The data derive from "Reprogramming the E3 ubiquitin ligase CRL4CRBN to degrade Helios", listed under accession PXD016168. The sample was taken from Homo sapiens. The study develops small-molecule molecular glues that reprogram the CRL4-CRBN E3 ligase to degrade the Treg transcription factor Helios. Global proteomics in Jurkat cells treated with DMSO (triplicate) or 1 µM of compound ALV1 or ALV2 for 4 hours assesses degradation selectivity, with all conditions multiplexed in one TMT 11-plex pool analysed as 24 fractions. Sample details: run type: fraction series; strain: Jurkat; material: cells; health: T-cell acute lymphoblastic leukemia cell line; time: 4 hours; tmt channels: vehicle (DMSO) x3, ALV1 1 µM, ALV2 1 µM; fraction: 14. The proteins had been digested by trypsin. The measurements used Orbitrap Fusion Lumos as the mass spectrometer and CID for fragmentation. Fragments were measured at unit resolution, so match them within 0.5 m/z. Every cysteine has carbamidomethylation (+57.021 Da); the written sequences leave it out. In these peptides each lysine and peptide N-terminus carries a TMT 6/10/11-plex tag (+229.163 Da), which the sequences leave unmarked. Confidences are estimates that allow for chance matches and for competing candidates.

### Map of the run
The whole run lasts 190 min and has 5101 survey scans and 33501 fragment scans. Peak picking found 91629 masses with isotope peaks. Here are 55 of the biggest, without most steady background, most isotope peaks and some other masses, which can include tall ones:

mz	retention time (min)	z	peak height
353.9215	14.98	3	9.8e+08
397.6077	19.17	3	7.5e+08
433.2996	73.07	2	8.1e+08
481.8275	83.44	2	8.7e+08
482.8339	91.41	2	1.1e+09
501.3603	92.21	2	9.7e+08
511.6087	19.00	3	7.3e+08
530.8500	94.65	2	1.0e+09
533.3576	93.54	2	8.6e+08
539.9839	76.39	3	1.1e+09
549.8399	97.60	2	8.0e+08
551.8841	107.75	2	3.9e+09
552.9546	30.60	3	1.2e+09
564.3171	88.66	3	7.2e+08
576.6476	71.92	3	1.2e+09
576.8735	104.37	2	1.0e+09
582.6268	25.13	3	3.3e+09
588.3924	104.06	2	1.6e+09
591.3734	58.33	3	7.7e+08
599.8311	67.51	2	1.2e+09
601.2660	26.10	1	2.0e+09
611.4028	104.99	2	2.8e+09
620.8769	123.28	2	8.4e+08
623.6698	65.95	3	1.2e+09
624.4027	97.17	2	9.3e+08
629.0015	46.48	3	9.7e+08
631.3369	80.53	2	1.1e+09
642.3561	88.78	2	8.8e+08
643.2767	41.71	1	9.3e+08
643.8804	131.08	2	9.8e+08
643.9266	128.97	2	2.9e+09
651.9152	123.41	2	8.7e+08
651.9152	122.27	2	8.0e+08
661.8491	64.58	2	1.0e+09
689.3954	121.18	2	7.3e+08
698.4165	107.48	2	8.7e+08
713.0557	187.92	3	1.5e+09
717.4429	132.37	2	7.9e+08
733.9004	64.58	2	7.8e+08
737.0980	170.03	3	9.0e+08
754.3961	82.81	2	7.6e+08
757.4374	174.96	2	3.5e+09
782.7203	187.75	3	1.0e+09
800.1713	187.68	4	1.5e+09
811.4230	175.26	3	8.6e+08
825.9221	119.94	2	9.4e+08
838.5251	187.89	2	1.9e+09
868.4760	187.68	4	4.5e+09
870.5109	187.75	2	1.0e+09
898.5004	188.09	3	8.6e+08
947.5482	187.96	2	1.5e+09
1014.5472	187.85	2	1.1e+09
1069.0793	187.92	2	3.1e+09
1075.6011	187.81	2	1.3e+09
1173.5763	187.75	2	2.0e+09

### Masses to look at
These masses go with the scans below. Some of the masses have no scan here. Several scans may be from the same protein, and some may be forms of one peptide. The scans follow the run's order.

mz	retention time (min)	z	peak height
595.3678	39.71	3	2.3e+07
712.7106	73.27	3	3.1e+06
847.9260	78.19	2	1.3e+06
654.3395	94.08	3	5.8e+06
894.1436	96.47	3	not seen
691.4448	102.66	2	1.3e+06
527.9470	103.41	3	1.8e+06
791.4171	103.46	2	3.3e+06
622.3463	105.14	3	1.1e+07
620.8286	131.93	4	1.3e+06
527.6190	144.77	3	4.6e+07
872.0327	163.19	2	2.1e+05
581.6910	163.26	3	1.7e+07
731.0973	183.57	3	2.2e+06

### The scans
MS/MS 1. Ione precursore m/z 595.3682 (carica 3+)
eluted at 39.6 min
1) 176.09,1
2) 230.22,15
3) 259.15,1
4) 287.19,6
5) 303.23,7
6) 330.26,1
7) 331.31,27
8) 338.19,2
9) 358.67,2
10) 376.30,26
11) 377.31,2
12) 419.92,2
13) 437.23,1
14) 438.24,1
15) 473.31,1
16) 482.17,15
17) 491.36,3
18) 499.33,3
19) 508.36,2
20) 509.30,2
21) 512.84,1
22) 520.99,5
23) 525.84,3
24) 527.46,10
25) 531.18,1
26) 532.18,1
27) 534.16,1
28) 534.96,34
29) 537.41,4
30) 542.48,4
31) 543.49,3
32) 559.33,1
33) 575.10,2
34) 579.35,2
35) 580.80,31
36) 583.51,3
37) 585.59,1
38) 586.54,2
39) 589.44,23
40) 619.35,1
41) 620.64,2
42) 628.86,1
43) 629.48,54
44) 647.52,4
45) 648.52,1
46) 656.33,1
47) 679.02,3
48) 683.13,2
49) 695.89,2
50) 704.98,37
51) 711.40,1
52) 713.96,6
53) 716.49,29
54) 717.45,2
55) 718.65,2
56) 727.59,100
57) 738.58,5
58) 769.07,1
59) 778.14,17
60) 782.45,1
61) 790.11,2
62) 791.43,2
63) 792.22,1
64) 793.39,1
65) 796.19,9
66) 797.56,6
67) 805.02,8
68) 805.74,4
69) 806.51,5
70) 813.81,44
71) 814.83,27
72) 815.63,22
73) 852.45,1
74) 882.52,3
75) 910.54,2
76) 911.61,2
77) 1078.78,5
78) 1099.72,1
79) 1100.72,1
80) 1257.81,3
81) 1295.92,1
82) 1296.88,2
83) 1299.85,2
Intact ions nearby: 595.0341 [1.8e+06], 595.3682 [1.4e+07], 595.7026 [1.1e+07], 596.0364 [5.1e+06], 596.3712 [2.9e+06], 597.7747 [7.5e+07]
Peptide: TPVPSKPQDK - near certain, 99%
From: Coiled-coil domain-containing protein 97 (CCDC97, Q96F63)
Peak assignments: {"303.23": "a(1)", "331.31": "b(1)", "376.30": "y(1)", "377.31": "y(1) isotope", "491.36": "y(2)", "499.33": "a(3)", "527.46": "b(3)", "534.96": "b(6)^2", "537.41": "y(5)^2", "580.80": "y(6)^2", "583.51": "b(7)^2", "589.44": "p-H2O^3", "629.48": "y(7)^2", "647.52": "b(8)^2", "679.02": "y(8)^2", "704.98": "b(9)^2", "716.49": "y(4)", "717.45": "y(4) isotope", "718.65": "y(9)-H2O^2", "727.59": "y(9)^2", "1257.81": "y(7)"}

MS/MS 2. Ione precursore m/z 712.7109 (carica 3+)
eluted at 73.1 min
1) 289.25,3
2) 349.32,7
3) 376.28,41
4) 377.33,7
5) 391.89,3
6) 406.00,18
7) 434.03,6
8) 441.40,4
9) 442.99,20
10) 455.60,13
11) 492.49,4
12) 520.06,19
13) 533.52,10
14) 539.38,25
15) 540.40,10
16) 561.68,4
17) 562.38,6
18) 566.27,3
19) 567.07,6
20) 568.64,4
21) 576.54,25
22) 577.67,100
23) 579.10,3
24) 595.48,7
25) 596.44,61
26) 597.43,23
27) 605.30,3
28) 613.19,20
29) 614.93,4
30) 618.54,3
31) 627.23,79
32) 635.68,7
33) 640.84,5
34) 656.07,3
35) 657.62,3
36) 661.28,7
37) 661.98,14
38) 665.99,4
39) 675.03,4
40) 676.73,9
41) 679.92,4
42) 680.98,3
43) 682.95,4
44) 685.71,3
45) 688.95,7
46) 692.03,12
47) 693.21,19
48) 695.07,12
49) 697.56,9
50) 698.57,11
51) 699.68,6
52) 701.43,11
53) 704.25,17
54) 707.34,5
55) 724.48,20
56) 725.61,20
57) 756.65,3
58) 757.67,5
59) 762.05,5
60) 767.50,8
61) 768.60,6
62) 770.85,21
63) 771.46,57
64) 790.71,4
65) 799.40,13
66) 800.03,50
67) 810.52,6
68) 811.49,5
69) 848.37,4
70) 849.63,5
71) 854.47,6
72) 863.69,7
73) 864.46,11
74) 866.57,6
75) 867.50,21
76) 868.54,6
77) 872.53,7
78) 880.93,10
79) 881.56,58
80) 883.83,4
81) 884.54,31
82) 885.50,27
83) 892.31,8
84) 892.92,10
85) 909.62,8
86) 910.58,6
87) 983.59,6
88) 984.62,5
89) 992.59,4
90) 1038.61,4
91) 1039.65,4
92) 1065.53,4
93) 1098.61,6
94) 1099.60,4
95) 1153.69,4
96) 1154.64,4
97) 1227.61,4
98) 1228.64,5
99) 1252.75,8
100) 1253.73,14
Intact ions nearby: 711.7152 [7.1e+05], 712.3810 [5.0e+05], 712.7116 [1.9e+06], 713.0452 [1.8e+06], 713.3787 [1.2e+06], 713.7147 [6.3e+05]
Peptide: GHTTALVEDVCQGYK - near certain, 99%
From: E3 ubiquitin-protein ligase TRIM38 (TRIM38, O00635)
Peak assignments: {"376.28": "y(1)", "377.33": "y(1) isotope", "406.00": "b(6)^2", "442.99": "y(5)^2", "455.60": "b(7)^2", "520.06": "b(8)^2", "539.38": "y(2)", "540.40": "y(2) isotope", "577.67": "b(9)^2", "596.44": "y(3)", "597.43": "y(3) isotope", "627.23": "b(10)^2", "697.56": "b(5)", "724.48": "y(4)", "770.85": "b(12)^2", "799.40": "b(13)^2", "810.52": "b(6)", "867.50": "y(5)-NH3", "868.54": "y(5)-NH3 isotope", "880.93": "b(14)^2", "884.54": "y(5)", "909.62": "b(7)", "983.59": "y(6)", "1038.61": "b(8)", "1098.61": "y(7)", "1099.60": "y(7) isotope", "1153.69": "b(9)", "1154.64": "b(9) isotope", "1227.61": "y(8)", "1252.75": "b(10)"}

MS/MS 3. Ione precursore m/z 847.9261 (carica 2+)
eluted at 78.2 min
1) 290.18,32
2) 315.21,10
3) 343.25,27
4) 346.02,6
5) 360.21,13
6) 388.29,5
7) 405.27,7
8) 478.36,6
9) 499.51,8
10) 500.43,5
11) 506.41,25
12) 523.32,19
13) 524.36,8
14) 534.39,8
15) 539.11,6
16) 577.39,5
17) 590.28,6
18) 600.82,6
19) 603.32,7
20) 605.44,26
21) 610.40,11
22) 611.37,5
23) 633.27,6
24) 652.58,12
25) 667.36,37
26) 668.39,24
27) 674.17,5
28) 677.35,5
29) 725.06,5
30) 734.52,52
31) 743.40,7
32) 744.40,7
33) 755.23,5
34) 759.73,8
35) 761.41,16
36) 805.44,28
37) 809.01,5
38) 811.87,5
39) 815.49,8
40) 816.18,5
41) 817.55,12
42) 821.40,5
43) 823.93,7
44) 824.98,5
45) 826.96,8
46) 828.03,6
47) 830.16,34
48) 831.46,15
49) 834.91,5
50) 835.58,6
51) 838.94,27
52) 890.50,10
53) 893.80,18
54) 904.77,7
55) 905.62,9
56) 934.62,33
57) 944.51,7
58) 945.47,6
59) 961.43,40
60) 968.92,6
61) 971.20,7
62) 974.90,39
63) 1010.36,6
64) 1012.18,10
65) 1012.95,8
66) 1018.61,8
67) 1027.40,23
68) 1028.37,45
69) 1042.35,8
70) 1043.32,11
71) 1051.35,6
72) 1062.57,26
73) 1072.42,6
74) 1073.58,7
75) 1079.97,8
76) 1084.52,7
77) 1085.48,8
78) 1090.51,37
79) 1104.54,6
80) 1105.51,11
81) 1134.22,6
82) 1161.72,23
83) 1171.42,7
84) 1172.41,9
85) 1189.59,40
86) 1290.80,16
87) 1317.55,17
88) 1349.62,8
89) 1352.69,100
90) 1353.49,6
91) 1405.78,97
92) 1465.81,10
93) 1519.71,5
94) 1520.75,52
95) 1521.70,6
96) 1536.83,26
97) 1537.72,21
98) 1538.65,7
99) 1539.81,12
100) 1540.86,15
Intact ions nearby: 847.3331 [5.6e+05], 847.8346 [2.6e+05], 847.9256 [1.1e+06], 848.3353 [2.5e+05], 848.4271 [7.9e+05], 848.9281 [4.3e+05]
Peptide: IYVEAEQVEDDR - near certain, 99%
From: Puromycin-sensitive aminopeptidase (NPEPPS, P55786)
Peak assignments: {"290.18": "y(2)", "315.21": "a(1)", "343.25": "b(1)", "388.29": "y(3)-NH3", "405.27": "y(3)", "478.36": "a(2)", "506.41": "b(2)", "534.39": "y(4)", "577.39": "a(3)", "605.44": "b(3)", "633.27": "y(5)", "734.52": "b(4)", "743.40": "y(6)-H2O", "761.41": "y(6)", "805.44": "b(5)", "838.94": "p-H2O^2", "890.50": "y(7)", "934.62": "b(6)", "944.51": "y(8)-NH3", "961.43": "y(8)", "1062.57": "b(7)", "1072.42": "y(9)-H2O", "1073.58": "y(9)-NH3", "1090.51": "y(9)", "1161.72": "b(8)", "1189.59": "y(10)", "1290.80": "b(9)", "1352.69": "y(11)", "1353.49": "y(11) isotope", "1405.78": "b(10)", "1520.75": "b(11)", "1521.70": "b(11) isotope"}

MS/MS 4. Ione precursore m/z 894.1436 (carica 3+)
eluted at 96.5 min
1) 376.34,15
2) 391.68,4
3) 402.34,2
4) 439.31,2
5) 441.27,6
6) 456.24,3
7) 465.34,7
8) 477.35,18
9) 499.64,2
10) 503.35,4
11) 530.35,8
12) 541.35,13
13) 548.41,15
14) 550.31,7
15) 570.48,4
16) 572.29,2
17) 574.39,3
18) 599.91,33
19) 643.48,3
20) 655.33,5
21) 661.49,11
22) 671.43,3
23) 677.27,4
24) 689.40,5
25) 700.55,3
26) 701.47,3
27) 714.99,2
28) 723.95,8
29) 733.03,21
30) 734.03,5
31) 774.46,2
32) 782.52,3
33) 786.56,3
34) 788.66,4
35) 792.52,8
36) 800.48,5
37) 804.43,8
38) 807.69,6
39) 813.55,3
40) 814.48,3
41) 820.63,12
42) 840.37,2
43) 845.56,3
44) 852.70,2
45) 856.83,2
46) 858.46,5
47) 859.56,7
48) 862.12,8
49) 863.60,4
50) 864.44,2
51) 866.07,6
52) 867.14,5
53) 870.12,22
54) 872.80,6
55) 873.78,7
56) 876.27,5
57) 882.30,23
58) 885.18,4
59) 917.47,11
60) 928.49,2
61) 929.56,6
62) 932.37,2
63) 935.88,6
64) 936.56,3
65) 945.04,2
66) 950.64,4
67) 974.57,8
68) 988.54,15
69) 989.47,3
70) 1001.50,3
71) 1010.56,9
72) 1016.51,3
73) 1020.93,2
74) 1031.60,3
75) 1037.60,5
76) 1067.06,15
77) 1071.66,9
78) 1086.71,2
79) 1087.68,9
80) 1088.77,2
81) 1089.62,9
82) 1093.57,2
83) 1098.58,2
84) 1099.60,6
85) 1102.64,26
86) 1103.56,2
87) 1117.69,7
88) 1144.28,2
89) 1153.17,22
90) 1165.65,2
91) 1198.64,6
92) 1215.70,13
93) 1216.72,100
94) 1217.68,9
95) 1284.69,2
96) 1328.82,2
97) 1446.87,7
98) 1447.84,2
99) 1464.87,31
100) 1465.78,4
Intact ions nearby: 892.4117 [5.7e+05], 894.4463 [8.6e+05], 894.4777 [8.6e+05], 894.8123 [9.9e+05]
Peptide: ATPATEESTVPTTQSSAMLATK - near certain, 99%
From: CaM kinase-like vesicle-associated protein (CAMKV, Q8NCB2)
Peak assignments: {"376.34": "y(1)", "402.34": "b(2)", "477.35": "y(2)", "530.35": "y(3)-H2O", "548.41": "y(3)", "570.48": "b(4)", "599.91": "b(10)-H2O^2", "661.49": "y(4)", "671.43": "b(5)", "723.95": "y(12)-H2O^2", "733.03": "y(12)^2", "792.52": "y(5)", "800.48": "b(6)", "845.56": "y(6)-H2O", "863.60": "y(6)", "864.44": "y(6) isotope", "929.56": "b(7)", "945.04": "b(17)^2", "950.64": "y(7)", "988.54": "a(8)", "1010.56": "b(18)^2", "1016.51": "b(8)", "1037.60": "y(8)", "1067.06": "b(19)^2", "1089.62": "a(9)", "1099.60": "b(9)-H2O", "1102.64": "b(20)^2", "1117.69": "b(9)", "1153.17": "b(21)^2", "1165.65": "y(9)", "1198.64": "b(10)-H2O", "1216.72": "b(10)", "1217.68": "b(10) isotope", "1464.87": "y(12)", "1465.78": "y(12) isotope"}

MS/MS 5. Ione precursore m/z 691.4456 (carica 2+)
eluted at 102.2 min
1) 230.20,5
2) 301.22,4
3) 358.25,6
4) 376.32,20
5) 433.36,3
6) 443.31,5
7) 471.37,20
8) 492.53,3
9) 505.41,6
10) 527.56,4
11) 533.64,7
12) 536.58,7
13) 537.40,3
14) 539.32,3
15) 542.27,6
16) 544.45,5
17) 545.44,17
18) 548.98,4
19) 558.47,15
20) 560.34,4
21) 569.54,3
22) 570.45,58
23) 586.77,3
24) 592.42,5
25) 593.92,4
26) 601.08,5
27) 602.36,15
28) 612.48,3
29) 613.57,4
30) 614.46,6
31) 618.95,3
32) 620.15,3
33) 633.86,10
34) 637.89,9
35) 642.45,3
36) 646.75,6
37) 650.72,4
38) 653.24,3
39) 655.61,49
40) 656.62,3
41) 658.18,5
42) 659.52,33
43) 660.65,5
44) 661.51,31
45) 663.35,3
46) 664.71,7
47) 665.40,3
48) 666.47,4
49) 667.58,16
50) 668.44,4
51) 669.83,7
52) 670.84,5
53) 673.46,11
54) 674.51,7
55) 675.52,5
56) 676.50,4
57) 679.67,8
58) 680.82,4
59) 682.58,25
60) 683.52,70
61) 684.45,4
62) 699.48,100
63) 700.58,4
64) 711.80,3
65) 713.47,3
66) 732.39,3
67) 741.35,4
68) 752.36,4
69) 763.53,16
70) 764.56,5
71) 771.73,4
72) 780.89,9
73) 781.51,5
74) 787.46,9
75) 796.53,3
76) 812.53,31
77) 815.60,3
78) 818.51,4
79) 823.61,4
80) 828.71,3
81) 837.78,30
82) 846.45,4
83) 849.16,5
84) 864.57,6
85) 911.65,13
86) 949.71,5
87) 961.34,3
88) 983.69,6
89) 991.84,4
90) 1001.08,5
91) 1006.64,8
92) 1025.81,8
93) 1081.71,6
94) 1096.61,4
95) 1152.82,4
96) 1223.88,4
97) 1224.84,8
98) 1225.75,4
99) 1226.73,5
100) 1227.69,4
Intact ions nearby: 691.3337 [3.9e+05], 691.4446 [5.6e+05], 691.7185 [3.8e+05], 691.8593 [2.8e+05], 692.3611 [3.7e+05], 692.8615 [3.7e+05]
Peptide: AGLVIPPEK - near certain, 99%
From: Large ribosomal subunit protein mL45 (MRPL45, Q9BRJ2)
Peak assignments: {"301.22": "b(1)", "358.25": "b(2)", "376.32": "y(1)", "443.31": "a(3)", "471.37": "b(3)", "505.41": "y(2)", "570.45": "b(4)", "602.36": "y(3)", "682.58": "p-H2O^2", "683.52": "b(5)", "684.45": "b(5) isotope", "699.48": "y(4)", "700.58": "y(4) isotope", "763.53": "b(6)-NH3", "764.56": "b(6)-NH3 isotope", "812.53": "y(5)", "911.65": "y(6)", "1006.64": "b(8)", "1081.71": "y(8)"}

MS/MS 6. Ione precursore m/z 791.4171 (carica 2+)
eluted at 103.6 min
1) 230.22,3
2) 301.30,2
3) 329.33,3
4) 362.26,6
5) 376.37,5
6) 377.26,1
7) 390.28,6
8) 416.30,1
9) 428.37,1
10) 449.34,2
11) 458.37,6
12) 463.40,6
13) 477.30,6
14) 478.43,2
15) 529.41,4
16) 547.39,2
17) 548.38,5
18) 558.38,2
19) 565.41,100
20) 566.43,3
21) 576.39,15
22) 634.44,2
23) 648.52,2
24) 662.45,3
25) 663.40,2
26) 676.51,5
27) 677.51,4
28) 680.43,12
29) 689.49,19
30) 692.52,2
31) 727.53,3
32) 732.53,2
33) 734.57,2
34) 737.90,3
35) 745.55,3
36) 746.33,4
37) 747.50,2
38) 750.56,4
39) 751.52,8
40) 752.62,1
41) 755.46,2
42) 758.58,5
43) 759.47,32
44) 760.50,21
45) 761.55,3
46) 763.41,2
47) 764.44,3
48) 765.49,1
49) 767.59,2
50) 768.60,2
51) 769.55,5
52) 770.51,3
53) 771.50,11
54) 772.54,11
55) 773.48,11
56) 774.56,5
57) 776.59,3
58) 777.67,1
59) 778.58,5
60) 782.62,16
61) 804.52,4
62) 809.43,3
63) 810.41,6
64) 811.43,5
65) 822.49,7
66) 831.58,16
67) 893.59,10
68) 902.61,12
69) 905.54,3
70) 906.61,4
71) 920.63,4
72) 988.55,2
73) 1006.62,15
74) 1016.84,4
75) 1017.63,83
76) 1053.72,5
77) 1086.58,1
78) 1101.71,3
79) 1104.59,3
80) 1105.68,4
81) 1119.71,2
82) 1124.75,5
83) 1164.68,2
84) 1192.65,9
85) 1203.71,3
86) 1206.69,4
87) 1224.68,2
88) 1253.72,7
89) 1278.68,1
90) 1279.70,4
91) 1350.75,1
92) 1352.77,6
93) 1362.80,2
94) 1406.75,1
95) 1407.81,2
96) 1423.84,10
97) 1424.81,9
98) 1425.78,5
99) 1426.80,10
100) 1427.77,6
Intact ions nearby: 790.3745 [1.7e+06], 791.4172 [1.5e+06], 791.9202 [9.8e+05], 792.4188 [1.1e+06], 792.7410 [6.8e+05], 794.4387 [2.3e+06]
Peptide: CSVLAAAN[Deamidated]SVFGR - near certain, 99%
From: DNA replication licensing factor MCM5 (MCM5, P33992)
Peak assignments: {"376.37": "y(7)^2", "390.28": "b(1)", "449.34": "a(2)", "477.30": "b(2)", "547.39": "y(5)-H2O", "558.38": "b(3)-H2O", "565.41": "y(5)", "566.43": "y(5) isotope", "576.39": "b(3)", "662.45": "y(6)-H2O", "680.43": "y(6)", "689.49": "b(4)", "751.52": "y(7)", "752.62": "y(7) isotope", "760.50": "b(5)", "761.55": "b(5) isotope", "782.62": "p-H2O^2", "804.52": "y(8)-H2O", "822.49": "y(8)", "831.58": "b(6)", "893.59": "y(9)", "902.61": "b(7)", "988.55": "y(10)-H2O", "1006.62": "y(10)", "1017.63": "b(8)", "1104.59": "b(9)", "1105.68": "y(11)", "1192.65": "y(12)", "1203.71": "b(10)", "1350.75": "b(11)", "1407.81": "b(12)"}

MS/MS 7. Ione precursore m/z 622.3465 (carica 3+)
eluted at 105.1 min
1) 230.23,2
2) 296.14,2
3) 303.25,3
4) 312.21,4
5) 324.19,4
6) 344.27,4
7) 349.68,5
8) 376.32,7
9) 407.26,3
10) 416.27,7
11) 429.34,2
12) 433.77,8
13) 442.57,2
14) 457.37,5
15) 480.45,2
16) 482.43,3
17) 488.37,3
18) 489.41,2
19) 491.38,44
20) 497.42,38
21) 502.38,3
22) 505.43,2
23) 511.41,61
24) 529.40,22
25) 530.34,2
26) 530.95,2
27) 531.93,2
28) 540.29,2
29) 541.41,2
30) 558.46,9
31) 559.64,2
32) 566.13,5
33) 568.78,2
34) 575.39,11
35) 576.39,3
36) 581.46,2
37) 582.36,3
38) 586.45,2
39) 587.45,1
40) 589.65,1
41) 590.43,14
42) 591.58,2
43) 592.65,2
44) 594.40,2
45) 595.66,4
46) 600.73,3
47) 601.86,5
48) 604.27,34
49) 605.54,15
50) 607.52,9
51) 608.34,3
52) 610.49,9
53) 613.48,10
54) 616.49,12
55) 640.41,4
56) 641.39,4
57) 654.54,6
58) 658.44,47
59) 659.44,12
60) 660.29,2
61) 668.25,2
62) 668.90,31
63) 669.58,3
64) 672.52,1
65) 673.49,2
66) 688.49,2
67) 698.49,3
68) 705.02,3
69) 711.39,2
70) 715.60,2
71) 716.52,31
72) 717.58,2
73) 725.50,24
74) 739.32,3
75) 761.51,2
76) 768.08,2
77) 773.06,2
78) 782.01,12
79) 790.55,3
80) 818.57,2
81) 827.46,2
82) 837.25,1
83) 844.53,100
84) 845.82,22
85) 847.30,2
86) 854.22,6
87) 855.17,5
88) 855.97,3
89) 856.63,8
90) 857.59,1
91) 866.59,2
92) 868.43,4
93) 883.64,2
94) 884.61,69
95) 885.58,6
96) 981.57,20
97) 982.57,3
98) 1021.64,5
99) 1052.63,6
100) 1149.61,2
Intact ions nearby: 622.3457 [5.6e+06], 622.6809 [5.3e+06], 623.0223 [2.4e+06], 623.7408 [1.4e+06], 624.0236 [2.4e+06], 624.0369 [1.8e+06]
Peptide: NLTTGPAHWELLQR - near certain, 99%
From: Omega-amidase NIT2 (NIT2, Q9NQR4)
Peak assignments: {"303.25": "y(2)", "344.27": "b(1)", "416.27": "y(3)", "433.77": "b(7)-H2O^2", "457.37": "b(2)", "491.38": "y(7)^2", "511.41": "b(8)^2 or y(4)-H2O", "529.40": "y(4)", "558.46": "b(3)", "559.64": "b(3) isotope", "575.39": "y(9)^2", "604.27": "b(9)^2 or y(10)^2", "616.49": "p-H2O^3", "640.41": "y(5)-H2O", "654.54": "y(11)^2", "658.44": "y(5)", "668.90": "b(10)^2", "698.49": "b(5)-H2O", "705.02": "y(12)^2", "716.52": "b(5)", "717.58": "b(5) isotope", "725.50": "b(11)^2", "761.51": "y(13)^2", "782.01": "b(12)^2", "844.53": "y(6)", "845.82": "b(13)^2", "884.61": "b(7)", "885.58": "b(7) isotope", "981.57": "y(7)", "982.57": "y(7) isotope", "1021.64": "b(8)", "1052.63": "y(8)", "1149.61": "y(9)"}

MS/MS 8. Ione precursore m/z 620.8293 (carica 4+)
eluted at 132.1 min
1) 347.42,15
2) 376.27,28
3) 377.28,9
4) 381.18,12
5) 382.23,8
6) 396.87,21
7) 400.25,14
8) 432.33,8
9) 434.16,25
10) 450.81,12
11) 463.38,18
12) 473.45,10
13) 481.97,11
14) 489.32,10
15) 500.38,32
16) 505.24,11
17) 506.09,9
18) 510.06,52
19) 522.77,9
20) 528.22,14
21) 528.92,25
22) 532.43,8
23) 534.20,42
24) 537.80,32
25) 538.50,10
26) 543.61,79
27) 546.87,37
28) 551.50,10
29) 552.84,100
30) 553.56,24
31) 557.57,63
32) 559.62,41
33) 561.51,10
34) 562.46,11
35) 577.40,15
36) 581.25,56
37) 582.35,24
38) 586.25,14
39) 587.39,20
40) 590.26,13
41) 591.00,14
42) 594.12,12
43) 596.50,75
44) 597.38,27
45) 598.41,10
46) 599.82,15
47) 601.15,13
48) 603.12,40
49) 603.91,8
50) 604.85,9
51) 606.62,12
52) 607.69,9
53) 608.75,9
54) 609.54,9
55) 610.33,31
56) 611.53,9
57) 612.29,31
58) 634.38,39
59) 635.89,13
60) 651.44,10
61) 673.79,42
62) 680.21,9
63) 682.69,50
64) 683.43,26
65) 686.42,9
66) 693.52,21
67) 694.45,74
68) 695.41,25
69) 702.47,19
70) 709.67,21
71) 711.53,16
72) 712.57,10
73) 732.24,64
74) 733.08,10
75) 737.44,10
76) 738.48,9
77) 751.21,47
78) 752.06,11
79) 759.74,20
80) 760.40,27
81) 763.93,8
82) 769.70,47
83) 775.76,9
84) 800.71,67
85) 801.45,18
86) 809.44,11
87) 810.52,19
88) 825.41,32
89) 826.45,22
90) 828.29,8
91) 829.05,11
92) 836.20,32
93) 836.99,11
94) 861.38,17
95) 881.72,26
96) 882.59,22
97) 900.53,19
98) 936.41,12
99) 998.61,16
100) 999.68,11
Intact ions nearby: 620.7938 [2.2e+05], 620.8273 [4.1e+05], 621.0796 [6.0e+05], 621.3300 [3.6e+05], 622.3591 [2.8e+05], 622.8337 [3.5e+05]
Peptide: GLPITVAHVDGQTHMLFGSDR - near certain, 99%
From: Glutathione S-transferase kappa 1 (GSTK1, Q9Y2Q3)
Peak assignments: {"400.25": "b(2)", "434.16": "y(4)", "510.06": "b(8)^2", "534.20": "y(14)^3", "552.84": "b(14)^3", "559.62": "b(9)^2", "581.25": "y(5)", "582.35": "y(5) isotope", "596.50": "y(10)^2", "610.33": "b(4)", "611.53": "b(4) isotope", "682.69": "y(12)^2", "694.45": "y(6)", "695.41": "y(6) isotope", "709.67": "b(12)^2", "711.53": "b(5)", "732.24": "y(13)^2 or y(20)^3", "769.70": "b(20)^3", "800.71": "y(14)^2", "810.52": "b(6)", "825.41": "y(7)", "836.20": "y(15)^2"}

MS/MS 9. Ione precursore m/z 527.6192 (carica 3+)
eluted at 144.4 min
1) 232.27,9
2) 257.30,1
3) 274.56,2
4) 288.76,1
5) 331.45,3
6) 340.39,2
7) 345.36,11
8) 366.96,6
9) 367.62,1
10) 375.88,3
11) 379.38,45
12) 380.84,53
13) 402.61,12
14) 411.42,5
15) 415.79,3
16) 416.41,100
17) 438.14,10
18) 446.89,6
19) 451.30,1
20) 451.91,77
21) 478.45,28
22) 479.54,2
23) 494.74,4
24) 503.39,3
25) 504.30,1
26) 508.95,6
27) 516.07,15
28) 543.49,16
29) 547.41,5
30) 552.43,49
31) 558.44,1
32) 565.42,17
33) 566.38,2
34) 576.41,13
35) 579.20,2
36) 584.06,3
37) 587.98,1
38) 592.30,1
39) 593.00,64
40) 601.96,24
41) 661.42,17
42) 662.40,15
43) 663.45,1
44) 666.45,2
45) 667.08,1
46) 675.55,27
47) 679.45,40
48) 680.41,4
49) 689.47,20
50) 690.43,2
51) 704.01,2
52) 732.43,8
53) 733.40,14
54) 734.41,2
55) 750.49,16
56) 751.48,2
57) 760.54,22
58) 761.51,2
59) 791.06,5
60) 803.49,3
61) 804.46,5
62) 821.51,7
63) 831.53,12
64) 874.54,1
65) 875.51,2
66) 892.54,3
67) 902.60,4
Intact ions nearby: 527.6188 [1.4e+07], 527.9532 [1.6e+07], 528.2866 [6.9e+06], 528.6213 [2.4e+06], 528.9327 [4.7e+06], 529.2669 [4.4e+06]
Relative to scan 6, the neutral mass is about 0.98 Da lighter. The peaks in common include that scan's b(3), b(4), b(5), b(6), b(7), y(5) and y(7)^2.
Peptide: CSVLAAANSVFGR - near certain, 99%
From: DNA replication licensing factor MCM5 (MCM5, P33992)
Peak assignments: {"232.27": "y(2)", "340.39": "y(6)^2", "345.36": "b(4)^2", "375.88": "y(7)^2", "379.38": "y(3)", "380.84": "b(5)^2", "411.42": "y(8)^2", "416.41": "b(6)^2", "446.89": "y(9)^2", "451.91": "b(7)^2", "478.45": "y(4)", "479.54": "y(4) isotope", "503.39": "y(10)^2", "508.95": "b(8)^2", "543.49": "b(9)-H2O^2", "547.41": "y(5)-H2O", "552.43": "b(9)^2", "565.42": "y(5)", "566.38": "y(5) isotope", "576.41": "b(3)", "593.00": "b(10)-H2O^2", "601.96": "b(10)^2", "661.42": "y(6)-H2O or a(4)", "675.55": "b(11)^2", "679.45": "y(6)", "680.41": "y(6) isotope", "689.47": "b(4)", "690.43": "b(4) isotope", "704.01": "b(12)^2", "750.49": "y(7)", "751.48": "y(7) isotope", "760.54": "b(5)", "761.51": "b(5) isotope", "804.46": "y(8)-NH3", "821.51": "y(8)", "831.53": "b(6)", "875.51": "y(9)-NH3", "892.54": "y(9)", "902.60": "b(7)"}

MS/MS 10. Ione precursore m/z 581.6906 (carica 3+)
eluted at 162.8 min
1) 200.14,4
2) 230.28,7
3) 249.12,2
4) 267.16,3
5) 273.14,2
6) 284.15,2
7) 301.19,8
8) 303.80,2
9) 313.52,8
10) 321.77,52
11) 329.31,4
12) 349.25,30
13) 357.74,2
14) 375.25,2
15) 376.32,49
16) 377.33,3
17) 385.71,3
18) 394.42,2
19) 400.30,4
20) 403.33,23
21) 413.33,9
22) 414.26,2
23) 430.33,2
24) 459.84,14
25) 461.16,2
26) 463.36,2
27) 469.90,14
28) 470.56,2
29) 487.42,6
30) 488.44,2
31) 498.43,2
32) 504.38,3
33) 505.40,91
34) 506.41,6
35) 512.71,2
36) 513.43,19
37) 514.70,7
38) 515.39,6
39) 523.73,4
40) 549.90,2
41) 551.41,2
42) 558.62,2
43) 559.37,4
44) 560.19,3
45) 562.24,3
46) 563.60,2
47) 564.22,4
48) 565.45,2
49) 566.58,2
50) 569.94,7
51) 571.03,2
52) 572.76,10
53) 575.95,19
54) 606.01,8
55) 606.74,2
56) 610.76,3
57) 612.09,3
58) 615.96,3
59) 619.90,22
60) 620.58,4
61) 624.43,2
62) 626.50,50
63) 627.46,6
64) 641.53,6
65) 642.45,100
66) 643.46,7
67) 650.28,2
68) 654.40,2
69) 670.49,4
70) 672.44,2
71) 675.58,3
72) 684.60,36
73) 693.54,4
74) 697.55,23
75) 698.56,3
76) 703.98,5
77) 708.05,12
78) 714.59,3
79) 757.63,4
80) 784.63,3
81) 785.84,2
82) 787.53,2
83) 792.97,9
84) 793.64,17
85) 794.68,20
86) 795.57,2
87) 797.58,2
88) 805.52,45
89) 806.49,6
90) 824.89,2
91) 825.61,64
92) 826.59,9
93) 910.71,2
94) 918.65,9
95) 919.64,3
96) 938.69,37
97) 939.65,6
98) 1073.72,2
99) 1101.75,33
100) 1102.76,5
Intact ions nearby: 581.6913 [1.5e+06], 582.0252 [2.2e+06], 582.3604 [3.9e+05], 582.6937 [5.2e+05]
Peptide: VAILAQLYHEK - near certain, 99%
From: Coiled-coil domain-containing protein 97 (CCDC97, Q96F63)
Peak assignments: {"321.77": "y(3)^2", "329.31": "b(1)", "349.25": "b(5)^2", "376.32": "y(1)", "377.33": "y(1) isotope", "400.30": "b(2)", "403.33": "y(4)^2", "413.33": "b(6)^2", "459.84": "y(5)^2", "469.90": "b(7)^2", "487.42": "y(2)-H2O", "488.44": "y(2)-H2O isotope", "505.40": "y(2)", "506.41": "y(2) isotope", "513.43": "b(3)", "559.37": "y(7)^2", "575.95": "p-H2O^3", "615.96": "y(8)^2", "619.90": "b(9)^2", "626.50": "b(4)", "627.46": "b(4) isotope", "642.45": "y(3)", "643.46": "y(3) isotope", "672.44": "y(9)^2", "684.60": "b(10)^2", "697.55": "b(5)", "698.56": "b(5) isotope", "708.05": "y(10)^2", "805.52": "y(4)", "806.49": "y(4) isotope", "825.61": "b(6)", "826.59": "b(6) isotope", "918.65": "y(5)", "919.64": "y(5) isotope", "938.69": "b(7)", "939.65": "b(7) isotope", "1101.75": "b(8)", "1102.76": "b(8) isotope"}

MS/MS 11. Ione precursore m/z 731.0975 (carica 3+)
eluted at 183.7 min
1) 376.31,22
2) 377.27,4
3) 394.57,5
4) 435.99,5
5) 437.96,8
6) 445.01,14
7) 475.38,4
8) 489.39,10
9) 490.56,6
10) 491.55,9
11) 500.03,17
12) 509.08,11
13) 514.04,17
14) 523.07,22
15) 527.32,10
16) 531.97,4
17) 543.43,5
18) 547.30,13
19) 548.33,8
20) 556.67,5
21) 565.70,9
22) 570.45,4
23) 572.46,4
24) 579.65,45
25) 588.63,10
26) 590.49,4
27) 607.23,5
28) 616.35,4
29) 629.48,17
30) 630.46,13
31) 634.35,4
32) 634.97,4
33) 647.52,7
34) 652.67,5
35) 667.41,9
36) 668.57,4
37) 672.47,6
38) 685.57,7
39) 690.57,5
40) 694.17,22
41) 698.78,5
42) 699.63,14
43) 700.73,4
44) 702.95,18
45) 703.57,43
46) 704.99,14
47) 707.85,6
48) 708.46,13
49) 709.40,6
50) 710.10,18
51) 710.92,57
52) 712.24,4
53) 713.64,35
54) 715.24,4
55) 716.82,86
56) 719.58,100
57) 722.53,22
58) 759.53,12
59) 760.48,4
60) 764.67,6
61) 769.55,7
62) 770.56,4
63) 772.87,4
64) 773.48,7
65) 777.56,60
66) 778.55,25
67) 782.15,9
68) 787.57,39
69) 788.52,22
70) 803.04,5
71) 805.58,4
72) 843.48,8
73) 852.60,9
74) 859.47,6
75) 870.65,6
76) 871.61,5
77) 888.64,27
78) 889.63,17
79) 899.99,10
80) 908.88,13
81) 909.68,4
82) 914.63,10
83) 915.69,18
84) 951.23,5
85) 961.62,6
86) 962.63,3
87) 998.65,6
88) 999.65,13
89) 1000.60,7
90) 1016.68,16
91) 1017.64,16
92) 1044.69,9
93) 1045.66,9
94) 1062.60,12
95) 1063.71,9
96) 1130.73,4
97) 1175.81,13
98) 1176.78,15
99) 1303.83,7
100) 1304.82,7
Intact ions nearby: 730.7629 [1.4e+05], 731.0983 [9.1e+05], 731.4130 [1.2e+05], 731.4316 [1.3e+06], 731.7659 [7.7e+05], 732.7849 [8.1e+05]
Peptide: no confident match

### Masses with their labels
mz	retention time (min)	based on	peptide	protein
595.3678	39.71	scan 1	TPVPSKPQDK	CCDC97
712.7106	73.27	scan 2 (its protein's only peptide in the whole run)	GHTTALVEDVCQGYK	TRIM38 (rests on one peptide)
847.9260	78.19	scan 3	IYVEAEQVEDDR	NPEPPS
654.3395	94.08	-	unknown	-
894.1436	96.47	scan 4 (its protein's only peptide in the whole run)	ATPATEESTVPTTQSSAMLATK	CAMKV (rests on one peptide)
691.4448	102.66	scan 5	AGLVIPPEK	MRPL45
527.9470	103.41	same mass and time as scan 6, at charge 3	CSVLAAAN[Deamidated]SVFGR	MCM5
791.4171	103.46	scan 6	CSVLAAAN[Deamidated]SVFGR	MCM5
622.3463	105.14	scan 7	NLTTGPAHWELLQR	NIT2
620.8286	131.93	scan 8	GLPITVAHVDGQTHMLFGSDR	GSTK1
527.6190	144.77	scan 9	CSVLAAANSVFGR	MCM5
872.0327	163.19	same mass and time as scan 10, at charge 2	VAILAQLYHEK	CCDC97
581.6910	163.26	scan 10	VAILAQLYHEK	CCDC97
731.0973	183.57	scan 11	unknown	-

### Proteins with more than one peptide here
- Scans 1 and 10: 2 peptides of Coiled-coil domain-containing protein 97 (CCDC97, Q96F63). These scans cover residues 31-40 and 93-103 of its 343 residues.